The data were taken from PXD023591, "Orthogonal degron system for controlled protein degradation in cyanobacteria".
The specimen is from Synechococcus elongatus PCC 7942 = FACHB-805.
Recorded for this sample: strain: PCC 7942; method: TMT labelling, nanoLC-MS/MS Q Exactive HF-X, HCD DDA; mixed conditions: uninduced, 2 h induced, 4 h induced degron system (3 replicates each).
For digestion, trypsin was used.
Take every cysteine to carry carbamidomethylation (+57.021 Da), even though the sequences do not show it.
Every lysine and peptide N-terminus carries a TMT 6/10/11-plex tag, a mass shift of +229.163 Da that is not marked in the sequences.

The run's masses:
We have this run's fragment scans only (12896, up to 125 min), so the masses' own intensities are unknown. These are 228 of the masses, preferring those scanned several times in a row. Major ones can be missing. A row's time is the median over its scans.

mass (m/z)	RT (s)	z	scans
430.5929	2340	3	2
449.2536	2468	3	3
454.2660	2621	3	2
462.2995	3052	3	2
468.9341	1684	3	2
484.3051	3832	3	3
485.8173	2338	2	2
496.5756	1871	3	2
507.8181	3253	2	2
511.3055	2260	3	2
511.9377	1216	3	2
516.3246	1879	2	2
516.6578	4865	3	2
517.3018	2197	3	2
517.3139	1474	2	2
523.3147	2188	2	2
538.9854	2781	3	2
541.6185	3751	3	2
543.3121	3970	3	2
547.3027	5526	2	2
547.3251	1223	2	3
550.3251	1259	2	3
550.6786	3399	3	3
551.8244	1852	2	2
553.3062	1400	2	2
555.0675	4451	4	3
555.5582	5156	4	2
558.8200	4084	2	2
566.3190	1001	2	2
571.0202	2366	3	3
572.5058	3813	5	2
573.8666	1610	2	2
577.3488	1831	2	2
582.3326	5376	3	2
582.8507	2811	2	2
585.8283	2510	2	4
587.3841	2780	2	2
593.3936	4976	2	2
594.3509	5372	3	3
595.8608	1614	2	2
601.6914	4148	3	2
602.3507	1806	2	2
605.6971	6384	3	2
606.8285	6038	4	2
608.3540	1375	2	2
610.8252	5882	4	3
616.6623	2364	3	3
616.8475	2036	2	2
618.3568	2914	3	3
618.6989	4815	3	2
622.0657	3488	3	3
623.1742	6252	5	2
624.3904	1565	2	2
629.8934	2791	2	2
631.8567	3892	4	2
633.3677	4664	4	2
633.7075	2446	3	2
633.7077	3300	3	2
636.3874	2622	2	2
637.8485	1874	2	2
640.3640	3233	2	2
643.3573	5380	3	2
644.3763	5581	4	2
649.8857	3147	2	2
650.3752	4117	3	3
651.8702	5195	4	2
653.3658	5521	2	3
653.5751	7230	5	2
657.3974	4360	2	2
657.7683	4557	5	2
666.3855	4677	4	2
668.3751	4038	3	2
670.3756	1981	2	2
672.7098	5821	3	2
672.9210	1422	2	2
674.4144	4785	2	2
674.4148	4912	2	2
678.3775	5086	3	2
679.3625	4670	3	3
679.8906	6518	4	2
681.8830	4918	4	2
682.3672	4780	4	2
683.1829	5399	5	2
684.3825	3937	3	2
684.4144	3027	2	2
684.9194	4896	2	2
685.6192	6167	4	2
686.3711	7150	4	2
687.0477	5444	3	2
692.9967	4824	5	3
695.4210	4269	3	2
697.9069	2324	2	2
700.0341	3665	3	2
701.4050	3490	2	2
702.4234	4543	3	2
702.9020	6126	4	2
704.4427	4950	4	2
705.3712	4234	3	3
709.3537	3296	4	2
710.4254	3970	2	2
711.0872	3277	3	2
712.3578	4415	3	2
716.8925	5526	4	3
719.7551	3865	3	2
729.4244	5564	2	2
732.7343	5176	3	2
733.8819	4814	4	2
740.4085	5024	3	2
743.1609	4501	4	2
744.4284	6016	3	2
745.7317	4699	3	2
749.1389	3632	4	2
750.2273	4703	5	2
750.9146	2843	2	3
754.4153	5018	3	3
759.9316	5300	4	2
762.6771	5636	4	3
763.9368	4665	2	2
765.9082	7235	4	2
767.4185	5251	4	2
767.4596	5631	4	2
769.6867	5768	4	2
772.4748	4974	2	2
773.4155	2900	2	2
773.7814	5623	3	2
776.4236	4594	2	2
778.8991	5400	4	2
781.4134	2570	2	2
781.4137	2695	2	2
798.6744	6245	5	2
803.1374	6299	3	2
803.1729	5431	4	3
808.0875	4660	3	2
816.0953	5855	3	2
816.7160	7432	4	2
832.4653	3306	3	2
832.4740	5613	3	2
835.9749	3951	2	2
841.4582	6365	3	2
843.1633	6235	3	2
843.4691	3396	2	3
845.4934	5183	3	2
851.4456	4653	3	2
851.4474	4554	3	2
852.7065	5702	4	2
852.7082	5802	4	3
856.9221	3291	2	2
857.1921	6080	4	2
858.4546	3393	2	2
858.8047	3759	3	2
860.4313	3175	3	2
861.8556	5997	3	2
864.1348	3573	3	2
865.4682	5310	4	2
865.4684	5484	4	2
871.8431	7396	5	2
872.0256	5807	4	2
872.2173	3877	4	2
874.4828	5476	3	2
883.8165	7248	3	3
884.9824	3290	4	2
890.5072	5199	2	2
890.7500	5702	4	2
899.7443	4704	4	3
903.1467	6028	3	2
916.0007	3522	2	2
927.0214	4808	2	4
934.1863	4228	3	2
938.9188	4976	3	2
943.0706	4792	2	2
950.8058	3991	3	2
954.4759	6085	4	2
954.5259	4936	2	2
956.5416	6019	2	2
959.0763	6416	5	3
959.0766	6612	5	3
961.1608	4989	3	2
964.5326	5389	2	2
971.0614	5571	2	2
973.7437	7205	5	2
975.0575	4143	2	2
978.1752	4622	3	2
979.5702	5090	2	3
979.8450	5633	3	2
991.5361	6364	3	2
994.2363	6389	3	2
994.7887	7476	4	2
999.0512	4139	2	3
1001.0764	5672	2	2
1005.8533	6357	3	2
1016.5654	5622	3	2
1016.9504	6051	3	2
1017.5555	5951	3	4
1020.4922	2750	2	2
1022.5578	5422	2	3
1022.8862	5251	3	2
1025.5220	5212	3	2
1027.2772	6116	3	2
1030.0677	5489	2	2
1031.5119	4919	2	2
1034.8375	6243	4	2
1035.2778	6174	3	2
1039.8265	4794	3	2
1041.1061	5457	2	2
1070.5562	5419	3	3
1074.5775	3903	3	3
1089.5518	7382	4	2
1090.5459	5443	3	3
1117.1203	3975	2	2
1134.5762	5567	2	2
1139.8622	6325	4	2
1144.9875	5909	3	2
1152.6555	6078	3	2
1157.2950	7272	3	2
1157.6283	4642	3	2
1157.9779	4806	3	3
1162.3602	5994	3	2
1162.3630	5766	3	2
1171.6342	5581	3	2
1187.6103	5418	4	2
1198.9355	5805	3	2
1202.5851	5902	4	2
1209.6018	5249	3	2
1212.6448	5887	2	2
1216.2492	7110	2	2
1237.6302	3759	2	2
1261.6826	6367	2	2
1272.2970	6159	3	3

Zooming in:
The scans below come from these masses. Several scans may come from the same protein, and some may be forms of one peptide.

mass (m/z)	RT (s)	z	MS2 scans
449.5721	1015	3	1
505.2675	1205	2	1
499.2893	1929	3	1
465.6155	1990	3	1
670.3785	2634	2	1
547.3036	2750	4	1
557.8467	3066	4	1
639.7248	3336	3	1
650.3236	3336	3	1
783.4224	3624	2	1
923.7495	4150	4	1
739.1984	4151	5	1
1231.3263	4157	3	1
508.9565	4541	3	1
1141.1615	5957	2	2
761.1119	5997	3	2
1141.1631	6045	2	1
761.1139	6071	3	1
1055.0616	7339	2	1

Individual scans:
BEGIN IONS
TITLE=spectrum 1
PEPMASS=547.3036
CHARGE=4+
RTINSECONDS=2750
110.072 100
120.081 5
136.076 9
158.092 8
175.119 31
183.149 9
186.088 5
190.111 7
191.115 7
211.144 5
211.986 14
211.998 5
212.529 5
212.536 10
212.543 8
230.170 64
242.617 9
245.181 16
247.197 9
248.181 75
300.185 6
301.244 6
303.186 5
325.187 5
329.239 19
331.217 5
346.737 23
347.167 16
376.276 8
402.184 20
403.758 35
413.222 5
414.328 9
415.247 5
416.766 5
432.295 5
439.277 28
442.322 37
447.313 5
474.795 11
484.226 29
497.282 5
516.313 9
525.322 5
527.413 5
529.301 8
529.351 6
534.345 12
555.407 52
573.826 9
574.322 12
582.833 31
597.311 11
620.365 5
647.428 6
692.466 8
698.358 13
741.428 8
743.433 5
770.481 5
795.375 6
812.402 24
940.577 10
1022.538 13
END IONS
Putative IDs: {"VLIHNAATDPLNTLHGDR": "99%"}
Explained peaks: 110.072 imm(H), 230.170 intact tag, 555.407 b3, 442.322 b2, 403.758 b5^2, 582.833 b9^2, 175.119 y1, 484.226 y4, 439.277 b6^2, 812.402 y7, 346.737 b4^2, 329.239 b1, 347.167 y3, 698.358 y6, 1022.538 y9, 574.322 b9-17^2, 597.311 y5, 474.795 b7^2, 242.617 y4^2, 414.328 a2, 183.149 int. PL-28, 516.313 b8-18^2, 573.826 b9-18^2, 692.466 b4, 158.092 y1-17, 301.244 a1, 795.375 y7-17, 525.322 b8^2, 325.187 int. PLN, 527.413 a3, 186.088 int. NA, 211.144 int. PL

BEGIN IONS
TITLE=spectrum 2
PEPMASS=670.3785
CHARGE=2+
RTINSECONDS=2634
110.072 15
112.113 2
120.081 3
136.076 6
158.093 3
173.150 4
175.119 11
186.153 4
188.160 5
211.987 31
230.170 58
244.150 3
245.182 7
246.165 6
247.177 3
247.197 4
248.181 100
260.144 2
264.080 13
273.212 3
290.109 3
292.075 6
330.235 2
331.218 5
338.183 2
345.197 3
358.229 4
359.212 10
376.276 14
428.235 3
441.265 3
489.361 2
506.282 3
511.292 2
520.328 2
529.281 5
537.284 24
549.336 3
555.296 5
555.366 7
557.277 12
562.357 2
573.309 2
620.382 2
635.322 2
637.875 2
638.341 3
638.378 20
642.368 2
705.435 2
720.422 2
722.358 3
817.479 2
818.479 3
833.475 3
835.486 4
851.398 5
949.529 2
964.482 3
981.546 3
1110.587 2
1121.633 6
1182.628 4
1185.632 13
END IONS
Putative IDs: {"EFESEIK": "90%"}
Explained peaks: 230.170 intact tag, 376.276 y1, 359.212 b1, 331.218 a1, 851.398 b5, 120.081 imm(F), 506.282 b2, 964.482 b6, 981.546 y6, 722.358 b4, 635.322 b3, 489.361 y2, 705.435 y4

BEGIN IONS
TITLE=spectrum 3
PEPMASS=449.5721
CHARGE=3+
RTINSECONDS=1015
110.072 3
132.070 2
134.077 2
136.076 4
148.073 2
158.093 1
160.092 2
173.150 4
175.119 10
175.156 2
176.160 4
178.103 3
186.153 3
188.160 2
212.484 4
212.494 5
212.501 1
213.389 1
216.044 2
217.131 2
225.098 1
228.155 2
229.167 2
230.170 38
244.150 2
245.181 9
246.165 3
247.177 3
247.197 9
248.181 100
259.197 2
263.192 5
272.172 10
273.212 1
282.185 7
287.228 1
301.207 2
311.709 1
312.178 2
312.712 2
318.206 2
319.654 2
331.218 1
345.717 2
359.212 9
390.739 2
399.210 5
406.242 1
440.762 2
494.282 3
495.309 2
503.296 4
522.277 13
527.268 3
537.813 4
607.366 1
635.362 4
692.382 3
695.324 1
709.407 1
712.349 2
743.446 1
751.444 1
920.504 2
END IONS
Putative IDs: {"EYLGQQSHR": "99%"}
Explained peaks: 230.170 intact tag, 522.277 b2, 175.119 y1, 359.212 b1, 399.210 y3, 635.362 b3, 136.076 imm(Y), 110.072 imm(H), 692.382 b4, 494.282 a2, 527.268 y4, 712.349 y6, 312.178 y2, 319.654 y5-17^2, 695.324 y6-17, 607.366 a3, 158.093 y1-17, 331.218 a1

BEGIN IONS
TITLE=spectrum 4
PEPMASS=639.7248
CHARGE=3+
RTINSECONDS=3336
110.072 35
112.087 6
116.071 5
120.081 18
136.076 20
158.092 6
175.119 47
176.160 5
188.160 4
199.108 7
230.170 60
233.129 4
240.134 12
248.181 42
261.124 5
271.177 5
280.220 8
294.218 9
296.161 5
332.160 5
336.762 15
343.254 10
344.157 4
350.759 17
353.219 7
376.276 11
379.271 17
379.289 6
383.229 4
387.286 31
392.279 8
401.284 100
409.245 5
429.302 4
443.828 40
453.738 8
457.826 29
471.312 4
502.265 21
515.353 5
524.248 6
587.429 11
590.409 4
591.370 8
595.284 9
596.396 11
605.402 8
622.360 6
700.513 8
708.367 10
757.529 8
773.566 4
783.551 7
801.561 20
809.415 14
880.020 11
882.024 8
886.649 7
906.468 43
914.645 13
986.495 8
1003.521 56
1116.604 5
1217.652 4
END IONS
Putative IDs: {"KLTIPPTLAYGER": "99%"}
Explained peaks: 401.284 b3^2, 230.170 intact tag, 1003.521 y9, 175.119 y1, 906.468 y8, 457.826 b4^2, 502.265 y9^2, 801.561 b3, 136.076 imm(Y), 350.759 b2^2, 809.415 y7, 914.645 b4, 587.429 b1, 596.396 b7-18^2, 708.367 y6, 294.218 b1^2, 595.284 y5, 700.513 b2, 392.279 b3-18^2, 453.738 y8^2, 605.402 b7^2, 986.495 y9-17, 886.649 a4, 783.551 b3-18, 199.108 int. PT, 158.092 y1-17, 524.248 y4, 112.087 imm(R-17), 1116.604 y10, 296.161 int. PPT, 409.245 int. TIPP, 1217.652 y11, 383.229 int. PTLA, 344.157 y3-17, 773.566 a3

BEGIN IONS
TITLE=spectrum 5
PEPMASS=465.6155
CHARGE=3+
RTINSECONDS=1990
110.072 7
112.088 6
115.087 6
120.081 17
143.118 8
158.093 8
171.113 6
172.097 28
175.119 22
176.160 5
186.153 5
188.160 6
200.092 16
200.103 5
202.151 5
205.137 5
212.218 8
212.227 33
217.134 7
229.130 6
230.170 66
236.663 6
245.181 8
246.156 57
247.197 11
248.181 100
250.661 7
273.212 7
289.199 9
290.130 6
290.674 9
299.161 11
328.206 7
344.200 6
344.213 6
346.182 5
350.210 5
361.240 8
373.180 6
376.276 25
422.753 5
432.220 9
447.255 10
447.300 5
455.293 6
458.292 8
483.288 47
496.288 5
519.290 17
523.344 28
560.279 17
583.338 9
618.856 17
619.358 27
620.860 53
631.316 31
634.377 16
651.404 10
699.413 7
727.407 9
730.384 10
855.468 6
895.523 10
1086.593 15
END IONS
Putative IDs: {"NRPFQFK": "99%"}
Explained peaks: 230.170 intact tag, 483.288 b2-17, 523.344 y2, 376.276 y1, 120.081 imm(F), 634.377 y3-17, 651.404 y3, 895.523 y5, 727.407 b4-17, 290.674 b3-17^2, 250.661 b2^2, 855.468 b5-17, 344.213 b1, 112.088 imm(R-17)

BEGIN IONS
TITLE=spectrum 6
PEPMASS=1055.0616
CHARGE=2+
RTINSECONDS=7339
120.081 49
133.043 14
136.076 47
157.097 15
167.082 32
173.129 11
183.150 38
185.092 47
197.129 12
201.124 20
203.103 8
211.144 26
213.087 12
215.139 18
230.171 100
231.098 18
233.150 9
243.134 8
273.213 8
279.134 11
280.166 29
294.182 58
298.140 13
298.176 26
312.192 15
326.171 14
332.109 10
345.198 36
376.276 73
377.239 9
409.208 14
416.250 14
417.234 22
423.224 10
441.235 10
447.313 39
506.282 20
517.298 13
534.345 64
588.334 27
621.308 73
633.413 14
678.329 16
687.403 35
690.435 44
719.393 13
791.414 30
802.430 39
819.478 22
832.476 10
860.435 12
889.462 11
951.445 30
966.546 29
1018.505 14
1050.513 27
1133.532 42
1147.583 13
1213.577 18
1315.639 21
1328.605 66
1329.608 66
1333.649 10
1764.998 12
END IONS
Putative IDs: {"WTAVDSEDLSVFLPSLT": "90%"}
Explained peaks: 230.171 intact tag, 120.081 imm(F), 1133.532 b8, 802.430 b5, 687.403 b4, 588.334 b3, 417.234 y4, 1315.639 b10-18, 215.139 y2-18, 416.250 b1, 1018.505 b7, 517.298 b2, 889.462 b6, 1333.649 b10, 233.150 y2

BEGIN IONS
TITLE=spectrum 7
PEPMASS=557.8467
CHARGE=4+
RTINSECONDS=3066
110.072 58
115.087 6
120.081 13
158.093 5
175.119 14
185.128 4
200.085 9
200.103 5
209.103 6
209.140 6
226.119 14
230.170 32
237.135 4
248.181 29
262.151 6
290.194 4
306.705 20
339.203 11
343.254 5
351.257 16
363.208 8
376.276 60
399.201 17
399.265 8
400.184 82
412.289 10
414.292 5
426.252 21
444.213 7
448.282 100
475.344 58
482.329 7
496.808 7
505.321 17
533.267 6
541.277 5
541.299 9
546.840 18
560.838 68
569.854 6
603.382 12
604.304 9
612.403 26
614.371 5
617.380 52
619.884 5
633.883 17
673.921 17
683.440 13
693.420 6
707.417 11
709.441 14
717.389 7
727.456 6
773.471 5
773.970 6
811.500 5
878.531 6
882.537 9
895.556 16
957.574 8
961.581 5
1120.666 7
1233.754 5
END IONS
Putative IDs: {"IRPLADPQLIAQAHVK": "99%"}
Explained peaks: 448.282 b6^2, 560.838 b8^2, 376.276 y1, 110.072 imm(H), 475.344 y2, 617.380 b9^2, 230.170 intact tag, 612.403 y3, 306.705 y3^2, 673.921 b10^2, 895.556 b6, 226.119 int. PQ, 709.441 b11^2, 683.440 y4, 339.203 int. PQL, 882.537 y6, 496.808 b7^2, 1120.666 b8, 482.329 b2-17, 209.103 int. AH, 209.140 int. HV-28, 773.970 b12^2+i, 878.531 b6-17, 773.471 b12^2, 1233.754 b9, 811.500 y5, 200.103 int. AQ, 343.254 b1, 237.135 int. HV, 290.194 b3-17^2, 185.128 int. LA

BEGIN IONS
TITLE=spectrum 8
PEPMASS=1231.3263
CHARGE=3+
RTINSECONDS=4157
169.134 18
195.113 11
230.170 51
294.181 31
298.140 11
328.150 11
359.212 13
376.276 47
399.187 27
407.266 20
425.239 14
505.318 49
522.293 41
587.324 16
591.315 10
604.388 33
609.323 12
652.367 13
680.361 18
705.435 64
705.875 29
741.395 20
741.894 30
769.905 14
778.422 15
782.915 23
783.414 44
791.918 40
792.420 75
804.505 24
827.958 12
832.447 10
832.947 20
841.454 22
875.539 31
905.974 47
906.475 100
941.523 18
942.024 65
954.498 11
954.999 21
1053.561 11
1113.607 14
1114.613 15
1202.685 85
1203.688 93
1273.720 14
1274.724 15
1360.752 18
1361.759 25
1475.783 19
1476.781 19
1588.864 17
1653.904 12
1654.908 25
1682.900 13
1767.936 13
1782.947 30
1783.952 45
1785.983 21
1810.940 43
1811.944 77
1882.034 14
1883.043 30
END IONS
Putative IDs: {"EIDRTPATPAEATVEPPVLDSAPTEAVTVEK": "99%"}
Explained peaks: 906.475 b15^2+i, 1203.688 y9+i, 1202.685 y9, 1811.944 b15+i, 792.420 b13^2+i, 705.435 y4, 230.170 intact tag, 505.318 y2, 376.276 y1, 905.974 b15^2, 1783.952 a15+i, 1810.940 b15, 522.293 int. PPVLD, 791.918 b13^2, 604.388 y3, 294.181 y3-17^2, 875.539 y6, 741.894 b12^2+i, 1883.043 y16+i, 1782.947 a15, 705.875 b11^2, 399.187 int. TPAE, 1361.759 y11+i, 804.505 y5, 782.915 b13-18^2, 841.454 b14^2, 954.999 b16^2+i, 407.266 int. PPVL, 832.947 b14-18^2+i, 741.395 b12^2, 1476.781 y12+i, 1475.783 y12, 941.523 b6, 1360.752 y11, 1588.864 y13, 587.324 b3, 1274.724 y10+i, 1114.613 b8+i, 1113.607 b8, 1273.720 y10, 425.239 int. PVLD, 1882.034 y16, 359.212 b1, 609.323 int. PPVLDS, 195.113 int. PP, 298.140 int. PAE, 328.150 int. PTE, 954.498 b16^2, 832.447 b14-18^2

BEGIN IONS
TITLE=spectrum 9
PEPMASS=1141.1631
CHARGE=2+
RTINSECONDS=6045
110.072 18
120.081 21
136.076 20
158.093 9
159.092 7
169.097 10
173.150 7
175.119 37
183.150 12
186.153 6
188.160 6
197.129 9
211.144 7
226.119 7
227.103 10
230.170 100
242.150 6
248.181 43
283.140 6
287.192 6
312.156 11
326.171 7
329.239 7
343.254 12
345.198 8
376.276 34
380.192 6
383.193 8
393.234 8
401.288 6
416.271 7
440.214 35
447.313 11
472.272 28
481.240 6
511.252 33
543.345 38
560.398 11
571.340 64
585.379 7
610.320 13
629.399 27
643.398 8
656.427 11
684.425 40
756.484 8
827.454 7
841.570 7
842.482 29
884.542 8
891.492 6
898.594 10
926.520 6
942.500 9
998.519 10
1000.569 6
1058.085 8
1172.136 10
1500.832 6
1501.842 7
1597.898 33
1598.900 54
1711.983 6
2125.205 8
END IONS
Putative IDs: {"GAGGVIPPNATLIFDVELIR": "90%"}
Explained peaks: 230.170 intact tag, 571.340 b5, 1598.900 y14+i, 684.425 b6, 543.345 a5, 175.119 y1, 1597.898 y14, 472.272 b4, 629.399 y5, 120.081 imm(F), 656.427 a6, 158.093 y1-17, 1501.842 y13+i, 401.288 y3, 283.140 int. PNA, 1500.832 y13, 481.240 int. PPNAT, 380.192 int. PPNA, 287.192 b1, 891.492 y7

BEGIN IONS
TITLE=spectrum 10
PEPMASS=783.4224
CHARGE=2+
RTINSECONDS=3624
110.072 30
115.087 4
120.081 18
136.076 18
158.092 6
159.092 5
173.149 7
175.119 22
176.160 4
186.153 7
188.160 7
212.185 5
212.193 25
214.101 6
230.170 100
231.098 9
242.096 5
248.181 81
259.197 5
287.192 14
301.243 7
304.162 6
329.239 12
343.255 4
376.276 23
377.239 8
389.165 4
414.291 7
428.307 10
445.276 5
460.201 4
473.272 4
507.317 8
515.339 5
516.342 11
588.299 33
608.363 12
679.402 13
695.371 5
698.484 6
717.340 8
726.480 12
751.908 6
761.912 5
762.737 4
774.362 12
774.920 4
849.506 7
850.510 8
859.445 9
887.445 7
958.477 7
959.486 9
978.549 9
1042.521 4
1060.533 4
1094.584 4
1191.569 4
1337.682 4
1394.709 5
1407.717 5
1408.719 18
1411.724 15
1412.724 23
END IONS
Putative IDs: {"GWDEGIATMK": "99%"}
Explained peaks: 230.170 intact tag, 588.299 b3, 376.276 y1, 287.192 b1, 679.402 y4, 774.362 b5, 608.363 y3, 978.549 y7, 859.445 a6, 717.340 b4, 507.317 y2, 887.445 b6, 958.477 b7, 849.506 y6, 445.276 a2, 259.197 a1, 159.092 imm(W), 473.272 b2

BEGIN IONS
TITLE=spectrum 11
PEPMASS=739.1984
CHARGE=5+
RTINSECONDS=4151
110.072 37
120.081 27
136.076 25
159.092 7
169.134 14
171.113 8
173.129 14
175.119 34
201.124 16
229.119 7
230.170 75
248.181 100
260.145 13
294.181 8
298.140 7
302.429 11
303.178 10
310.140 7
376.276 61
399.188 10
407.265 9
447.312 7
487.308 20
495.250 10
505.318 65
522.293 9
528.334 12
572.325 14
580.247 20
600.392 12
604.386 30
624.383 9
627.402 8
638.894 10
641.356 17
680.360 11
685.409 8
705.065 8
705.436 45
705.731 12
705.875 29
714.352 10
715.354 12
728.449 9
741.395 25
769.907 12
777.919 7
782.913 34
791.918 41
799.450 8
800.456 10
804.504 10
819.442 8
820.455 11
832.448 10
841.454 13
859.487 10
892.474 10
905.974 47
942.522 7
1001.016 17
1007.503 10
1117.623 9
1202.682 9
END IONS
The same neutral mass as scan 8, in a different charge state and at about the same time. The peaks in common include scan 8's b14^2, b15^2, y1, y2, y3, y4, y5 and y9.
Putative IDs: {"EIDRTPATPAEATVEPPVLDSAPTEAVTVEK": "90%"}
Explained peaks: 230.170 intact tag, 505.318 y2, 376.276 y1, 905.974 b15^2, 705.436 y4, 791.918 b13^2, 782.913 b13-18^2, 604.386 y3, 705.875 b11^2, 741.395 b12^2, 487.308 y2-18, 641.356 b10^2, 841.454 b14^2, 804.504 y5, 832.448 b14-18^2, 399.188 int. TPAE, 407.265 int. PPVL, 522.293 int. PPVLD, 1202.682 y9, 294.181 y3-17^2, 298.140 int. PAE

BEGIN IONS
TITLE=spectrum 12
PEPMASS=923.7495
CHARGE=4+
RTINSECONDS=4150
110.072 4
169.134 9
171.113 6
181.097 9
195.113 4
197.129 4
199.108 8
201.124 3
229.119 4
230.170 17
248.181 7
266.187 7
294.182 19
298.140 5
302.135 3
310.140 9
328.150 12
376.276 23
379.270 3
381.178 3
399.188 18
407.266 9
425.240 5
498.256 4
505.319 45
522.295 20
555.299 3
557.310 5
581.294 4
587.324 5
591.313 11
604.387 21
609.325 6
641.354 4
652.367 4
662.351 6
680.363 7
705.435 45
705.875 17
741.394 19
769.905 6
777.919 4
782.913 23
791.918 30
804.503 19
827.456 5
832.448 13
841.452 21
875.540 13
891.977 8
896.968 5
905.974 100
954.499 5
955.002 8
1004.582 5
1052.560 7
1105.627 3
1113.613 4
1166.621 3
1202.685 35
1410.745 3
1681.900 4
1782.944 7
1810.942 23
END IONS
Same neutral mass as scan 8, in a different charge state and at about the same time. The peaks in common include that scan's b16^2, y1, y2, y3, y4, y5, y6 and y9.
Putative IDs: {"EIDRTPATPAEATVEPPVLDSAPTEAVTVEK": "99%"}
Explained peaks: 905.974 b15^2, 705.435 y4, 505.319 y2, 1202.685 y9, 791.918 b13^2, 376.276 y1, 1810.942 b15, 782.913 b13-18^2, 604.387 y3, 841.452 b14^2, 522.295 int. PPVLD, 804.503 y5, 294.182 y3-17^2, 741.394 b12^2, 399.188 int. TPAE, 230.170 intact tag, 705.875 b11^2, 832.448 b14-18^2, 875.540 y6, 328.150 int. PTE, 310.140 int. PTE-18, 181.097 int. TP-18, 407.266 int. PPVL, 169.134 int. PV-28, 955.002 b16^2+i, 199.108 int. TP, 1782.944 a15, 1052.560 b18^2, 171.113 int. AV, 609.325 int. PPVLDS, 954.499 b16^2, 896.968 b15-18^2, 1004.582 y7, 298.140 int. PAE, 425.240 int. PVLD, 557.310 b8^2, 587.324 b3, 1681.900 b14, 641.354 b10^2, 229.119 int. ID, 498.256 int. PTEAV, 197.129 int. PV, 1113.613 b8, 195.113 int. PP, 302.135 int. EAT, 1166.621 b20^2, 1105.627 y8, 201.124 int. TV, 1410.745 b11

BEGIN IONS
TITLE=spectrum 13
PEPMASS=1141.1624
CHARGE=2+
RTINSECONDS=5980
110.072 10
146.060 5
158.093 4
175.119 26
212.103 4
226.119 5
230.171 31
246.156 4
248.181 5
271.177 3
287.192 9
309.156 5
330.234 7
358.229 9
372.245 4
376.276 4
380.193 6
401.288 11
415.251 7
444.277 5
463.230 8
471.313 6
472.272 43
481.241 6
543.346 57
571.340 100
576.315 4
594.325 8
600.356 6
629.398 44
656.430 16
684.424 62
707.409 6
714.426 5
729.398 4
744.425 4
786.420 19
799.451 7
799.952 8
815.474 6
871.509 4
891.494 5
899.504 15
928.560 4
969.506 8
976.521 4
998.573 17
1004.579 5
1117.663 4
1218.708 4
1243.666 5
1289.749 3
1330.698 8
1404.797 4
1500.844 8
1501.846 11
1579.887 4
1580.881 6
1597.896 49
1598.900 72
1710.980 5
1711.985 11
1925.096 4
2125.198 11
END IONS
The same precursor as scan 9. Recurring here: scan 9's b5, b6, y1, y3, y5, y7, y13 and y14.
Putative IDs: {"GAGGVIPPNATLIFDVELIR": "99%"}
Explained peaks: 571.340 b5, 1598.900 y14+i, 684.424 b6, 543.346 a5, 1597.896 y14, 629.398 y5, 472.272 b4, 230.171 intact tag, 175.119 y1, 656.430 a6, 1501.846 y13+i, 401.288 y3, 358.229 b2, 287.192 b1, 799.952 y14^2+i, 1500.844 y13, 594.325 int. PPNATL, 330.234 a2, 415.251 b3, 799.451 y14^2, 481.241 int. PPNAT, 380.193 int. PPNA, 1580.881 y14-17, 891.494 y7, 1710.980 y15, 1004.579 y8, 309.156 int. PPN, 444.277 a4, 744.425 y6, 212.103 int. PN, 158.093 y1-17, 1218.708 y10, 1117.663 y9, 1579.887 y14-18, 1289.749 y11, 271.177 y2-17

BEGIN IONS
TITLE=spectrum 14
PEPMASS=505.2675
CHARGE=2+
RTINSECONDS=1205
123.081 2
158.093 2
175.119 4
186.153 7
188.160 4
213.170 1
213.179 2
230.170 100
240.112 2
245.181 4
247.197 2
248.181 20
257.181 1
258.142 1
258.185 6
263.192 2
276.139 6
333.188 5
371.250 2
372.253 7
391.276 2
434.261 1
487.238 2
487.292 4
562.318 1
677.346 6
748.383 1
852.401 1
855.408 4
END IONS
Putative IDs: {"GFQDASR": "90%"}
Explained peaks: 230.170 intact tag, 677.346 b4, 333.188 y3, 175.119 y1, 158.093 y1-17, 434.261 b2, 562.318 b3, 748.383 b5

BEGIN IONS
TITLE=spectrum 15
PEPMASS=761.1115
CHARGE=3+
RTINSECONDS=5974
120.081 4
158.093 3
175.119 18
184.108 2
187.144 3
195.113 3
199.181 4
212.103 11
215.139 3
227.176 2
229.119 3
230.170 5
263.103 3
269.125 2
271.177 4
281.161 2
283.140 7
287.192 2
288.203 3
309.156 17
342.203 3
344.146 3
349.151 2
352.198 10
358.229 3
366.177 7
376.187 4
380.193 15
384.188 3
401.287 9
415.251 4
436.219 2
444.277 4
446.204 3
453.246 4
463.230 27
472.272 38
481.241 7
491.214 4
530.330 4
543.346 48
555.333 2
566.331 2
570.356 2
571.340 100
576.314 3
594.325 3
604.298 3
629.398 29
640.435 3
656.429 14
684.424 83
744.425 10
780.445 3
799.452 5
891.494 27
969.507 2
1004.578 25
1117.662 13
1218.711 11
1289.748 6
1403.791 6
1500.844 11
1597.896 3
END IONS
The same neutral mass as scan 9, at another charge. Shared peaks include that scan's b5, b6, y1, y3, y5, y7, y13 and y14.
Putative IDs: {"GAGGVIPPNATLIFDVELIR": "99%"}
Explained peaks: 571.340 b5, 684.424 b6, 543.346 a5, 472.272 b4, 629.398 y5, 891.494 y7, 1004.578 y8, 175.119 y1, 309.156 int. PPN, 380.193 int. PPNA, 656.429 a6, 1117.662 y9, 212.103 int. PN, 1500.844 y13, 1218.711 y10, 744.425 y6, 401.287 y3, 481.241 int. PPNAT, 283.140 int. PNA, 1403.791 y12, 1289.748 y11, 799.452 y14^2, 230.170 intact tag, 120.081 imm(F), 530.330 y4, 415.251 b3, 271.177 y2-17, 199.181 int. LI-28, 491.214 int. FDVE, 444.277 a4, 376.187 int. IFD, 358.229 b2, 288.203 y2, 158.093 y1-17, 215.139 int. TL, 195.113 int. PP, 344.146 int. DVE, 229.119 int. VE, 384.188 int. PNAT, 594.325 int. PPNATL, 263.103 int. FD, 187.144 int. TL-28, 342.203 int. VEL, 1597.896 y14, 227.176 int. LI, 184.108 int. PN-28, 287.192 b1

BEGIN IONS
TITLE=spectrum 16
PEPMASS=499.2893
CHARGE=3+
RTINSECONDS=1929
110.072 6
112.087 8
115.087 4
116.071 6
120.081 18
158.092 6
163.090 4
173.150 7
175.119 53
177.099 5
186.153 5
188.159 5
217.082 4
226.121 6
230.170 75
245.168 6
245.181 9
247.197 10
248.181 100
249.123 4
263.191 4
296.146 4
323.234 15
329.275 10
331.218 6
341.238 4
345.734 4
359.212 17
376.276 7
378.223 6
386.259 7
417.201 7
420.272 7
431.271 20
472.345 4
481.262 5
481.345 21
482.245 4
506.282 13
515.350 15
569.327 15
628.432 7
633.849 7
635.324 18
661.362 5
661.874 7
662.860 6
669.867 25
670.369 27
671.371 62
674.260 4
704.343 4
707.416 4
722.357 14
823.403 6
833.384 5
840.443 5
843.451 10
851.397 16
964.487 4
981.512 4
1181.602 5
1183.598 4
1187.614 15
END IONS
Against scan 2, the neutral mass is about 156.10 Da heavier. Shared peaks include scan 2's b1, b2, b3, b4, b5 and b6.
Putative IDs: {"EFESEIKR": "99%"}
Explained peaks: 230.170 intact tag, 175.119 y1, 431.271 y5^2, 120.081 imm(F), 635.324 b3, 359.212 b1, 851.397 b5, 569.327 y7^2, 515.350 y2-17, 323.234 y3^2, 722.357 b4, 506.282 b2, 112.087 imm(R-17), 628.432 y3-17, 331.218 a1, 158.092 y1-17, 823.403 a5, 833.384 b5-18, 704.343 b4-18, 964.487 b6

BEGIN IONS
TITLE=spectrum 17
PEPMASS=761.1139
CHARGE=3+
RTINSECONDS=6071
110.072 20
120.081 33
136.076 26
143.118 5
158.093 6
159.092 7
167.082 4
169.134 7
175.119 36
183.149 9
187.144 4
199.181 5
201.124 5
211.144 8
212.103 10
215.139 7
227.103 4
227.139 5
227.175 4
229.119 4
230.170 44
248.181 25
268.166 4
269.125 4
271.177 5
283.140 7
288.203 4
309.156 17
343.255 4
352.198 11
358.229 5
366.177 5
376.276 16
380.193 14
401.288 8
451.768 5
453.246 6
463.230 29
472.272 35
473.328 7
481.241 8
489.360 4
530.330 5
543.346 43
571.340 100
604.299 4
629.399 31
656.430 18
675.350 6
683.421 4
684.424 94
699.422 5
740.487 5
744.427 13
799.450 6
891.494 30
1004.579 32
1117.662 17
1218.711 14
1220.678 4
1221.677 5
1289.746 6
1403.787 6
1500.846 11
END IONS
Same precursor as scan 15, but 2 min later. Shared peaks include scan 15's y7, y8, y9, y10, y11, y12, y13 and y14^2.
Putative IDs: {"GAGGVIPPNATLIFDVELIR": "99%"}
Explained peaks: 571.340 b5, 684.424 b6, 230.170 intact tag, 543.346 a5, 175.119 y1, 472.272 b4, 120.081 imm(F), 1004.579 y8, 629.399 y5, 891.494 y7, 656.430 a6, 1117.662 y9, 309.156 int. PPN, 1218.711 y10, 380.193 int. PPNA, 744.427 y6, 1500.846 y13, 212.103 int. PN, 183.149 int. IP-28, 401.288 y3, 481.241 int. PPNAT, 211.144 int. IP, 215.139 int. TL, 283.140 int. PNA, 1403.787 y12, 799.450 y14^2, 158.093 y1-17, 1289.746 y11, 271.177 y2-17, 530.330 y4, 358.229 b2, 199.181 int. LI-28, 201.124 int. VE-28, 227.175 int. LI, 288.203 y2, 229.119 int. VE, 187.144 int. TL-28

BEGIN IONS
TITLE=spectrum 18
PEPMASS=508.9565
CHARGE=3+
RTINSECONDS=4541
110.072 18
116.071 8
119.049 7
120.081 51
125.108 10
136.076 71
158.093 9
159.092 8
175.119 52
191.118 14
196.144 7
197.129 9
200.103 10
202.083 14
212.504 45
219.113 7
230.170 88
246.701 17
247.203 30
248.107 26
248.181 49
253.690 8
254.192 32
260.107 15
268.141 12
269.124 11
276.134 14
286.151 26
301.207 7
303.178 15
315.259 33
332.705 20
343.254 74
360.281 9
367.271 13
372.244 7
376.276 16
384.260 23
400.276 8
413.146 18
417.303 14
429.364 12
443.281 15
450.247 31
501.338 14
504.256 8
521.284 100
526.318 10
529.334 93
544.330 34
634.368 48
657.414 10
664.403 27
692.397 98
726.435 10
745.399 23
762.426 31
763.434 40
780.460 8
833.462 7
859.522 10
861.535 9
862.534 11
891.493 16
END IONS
Putative IDs: {"IWYAQIAFQR": "99%"}
Explained peaks: 521.284 y4, 692.397 b3, 529.334 b2, 230.170 intact tag, 343.254 b1, 136.076 imm(Y), 175.119 y1, 120.081 imm(F), 634.368 y5, 763.434 b4, 315.259 a1, 450.247 y3, 762.426 y6, 664.403 a3, 286.151 y2-17, 745.399 y6-17, 891.493 b5, 303.178 y2, 501.338 a2, 276.134 int. FQ, 191.118 int. AF-28, 200.103 int. AQ, 158.093 y1-17, 159.092 imm(W), 504.256 y4-17, 219.113 int. AF, 833.462 y7

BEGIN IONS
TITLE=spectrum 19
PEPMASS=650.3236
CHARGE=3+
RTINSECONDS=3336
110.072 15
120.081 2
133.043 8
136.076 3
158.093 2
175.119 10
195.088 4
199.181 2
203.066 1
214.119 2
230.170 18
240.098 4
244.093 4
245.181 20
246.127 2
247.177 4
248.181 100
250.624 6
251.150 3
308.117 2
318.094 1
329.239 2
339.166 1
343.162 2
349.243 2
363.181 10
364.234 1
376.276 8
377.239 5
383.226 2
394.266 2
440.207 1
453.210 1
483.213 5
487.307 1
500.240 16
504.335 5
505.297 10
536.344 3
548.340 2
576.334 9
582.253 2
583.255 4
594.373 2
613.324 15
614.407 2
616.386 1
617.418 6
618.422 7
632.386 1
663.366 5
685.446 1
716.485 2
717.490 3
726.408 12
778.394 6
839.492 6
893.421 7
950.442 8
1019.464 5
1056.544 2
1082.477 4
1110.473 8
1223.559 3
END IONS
Putative IDs: {"FQASDDGCLLIHGMR": "99%"}
Explained peaks: 230.170 intact tag, 500.240 y4, 110.072 imm(H), 613.324 y5, 726.408 y6, 363.181 y3, 175.119 y1, 505.297 b2, 576.334 b3, 133.043 imm(C(cam)), 1110.473 b8, 950.442 b7, 893.421 b6, 250.624 y4^2, 778.394 b5, 839.492 y7, 663.366 b4, 377.239 b1, 483.213 y4-17, 1082.477 a8, 1223.559 b9, 120.081 imm(F), 1056.544 y9, 158.093 y1-17, 349.243 a1, 548.340 a3, 318.094 int. SDD, 364.234 int. LIH

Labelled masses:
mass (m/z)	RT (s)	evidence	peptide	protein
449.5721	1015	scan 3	EYLGQQSHR	Telomere resolvase ResT/TelK catalytic domain-containing protein (Q8GMQ5)
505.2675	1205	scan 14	GFQDASR	tatA
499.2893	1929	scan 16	EFESEIKR	tatA
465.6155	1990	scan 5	NRPFQFK	Peptidyl-prolyl cis-trans isomerase (Q31KN5)
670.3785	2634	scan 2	EFESEIK	tatA
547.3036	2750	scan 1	VLIHNAATDPLNTLHGDR	Telomere resolvase ResT/TelK catalytic domain-containing protein (Q8GMQ5)
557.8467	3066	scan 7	IRPLADPQLIAQAHVK	Telomere resolvase ResT/TelK catalytic domain-containing protein (Q8GMQ5)
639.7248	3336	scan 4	KLTIPPTLAYGER	Peptidyl-prolyl cis-trans isomerase (Q31KN5)
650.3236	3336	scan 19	FQASDDGCLLIHGMR	Telomere resolvase ResT/TelK catalytic domain-containing protein (Q8GMQ5)
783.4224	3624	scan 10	GWDEGIATMK	Peptidyl-prolyl cis-trans isomerase (Q31KN5)
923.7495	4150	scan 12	EIDRTPATPAEATVEPPVLDSAPTEAVTVEK	tatA
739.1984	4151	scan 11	EIDRTPATPAEATVEPPVLDSAPTEAVTVEK	tatA
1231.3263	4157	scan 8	EIDRTPATPAEATVEPPVLDSAPTEAVTVEK	tatA
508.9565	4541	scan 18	IWYAQIAFQR	Telomere resolvase ResT/TelK catalytic domain-containing protein (Q8GMQ5)
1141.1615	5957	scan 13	GAGGVIPPNATLIFDVELIR	Peptidyl-prolyl cis-trans isomerase (Q31KN5)
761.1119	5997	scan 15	GAGGVIPPNATLIFDVELIR	Peptidyl-prolyl cis-trans isomerase (Q31KN5)
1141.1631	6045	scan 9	GAGGVIPPNATLIFDVELIR	Peptidyl-prolyl cis-trans isomerase (Q31KN5)
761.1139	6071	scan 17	GAGGVIPPNATLIFDVELIR	Peptidyl-prolyl cis-trans isomerase (Q31KN5)
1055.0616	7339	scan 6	WTAVDSEDLSVFLPSLT	Telomere resolvase ResT/TelK catalytic domain-containing protein (Q8GMQ5)

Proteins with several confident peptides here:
- Scans 1, 3, 6, 7, 18 and 19: 6 peptides of Telomere resolvase ResT/TelK catalytic domain-containing protein (sel0037, Q8GMQ5). These scans cover residues 168-176, 236-250, 262-277, 337-346, 364-381 and 386-402 of its 402 residues.
- Scans 2, 8, 11, 12, 14 and 16: 4 peptides of Sec-independent protein translocase protein TatA (tatA, Q31RR1). These scans cover residues 40-85 of its 91 residues.
- Scans 4, 5, 9, 10, 13, 15 and 17: 4 peptides of Peptidyl-prolyl cis-trans isomerase (Synpcc7942_2354, Q31KN5). These scans cover residues 109-115, 124-133 and 139-171 of its 174 residues.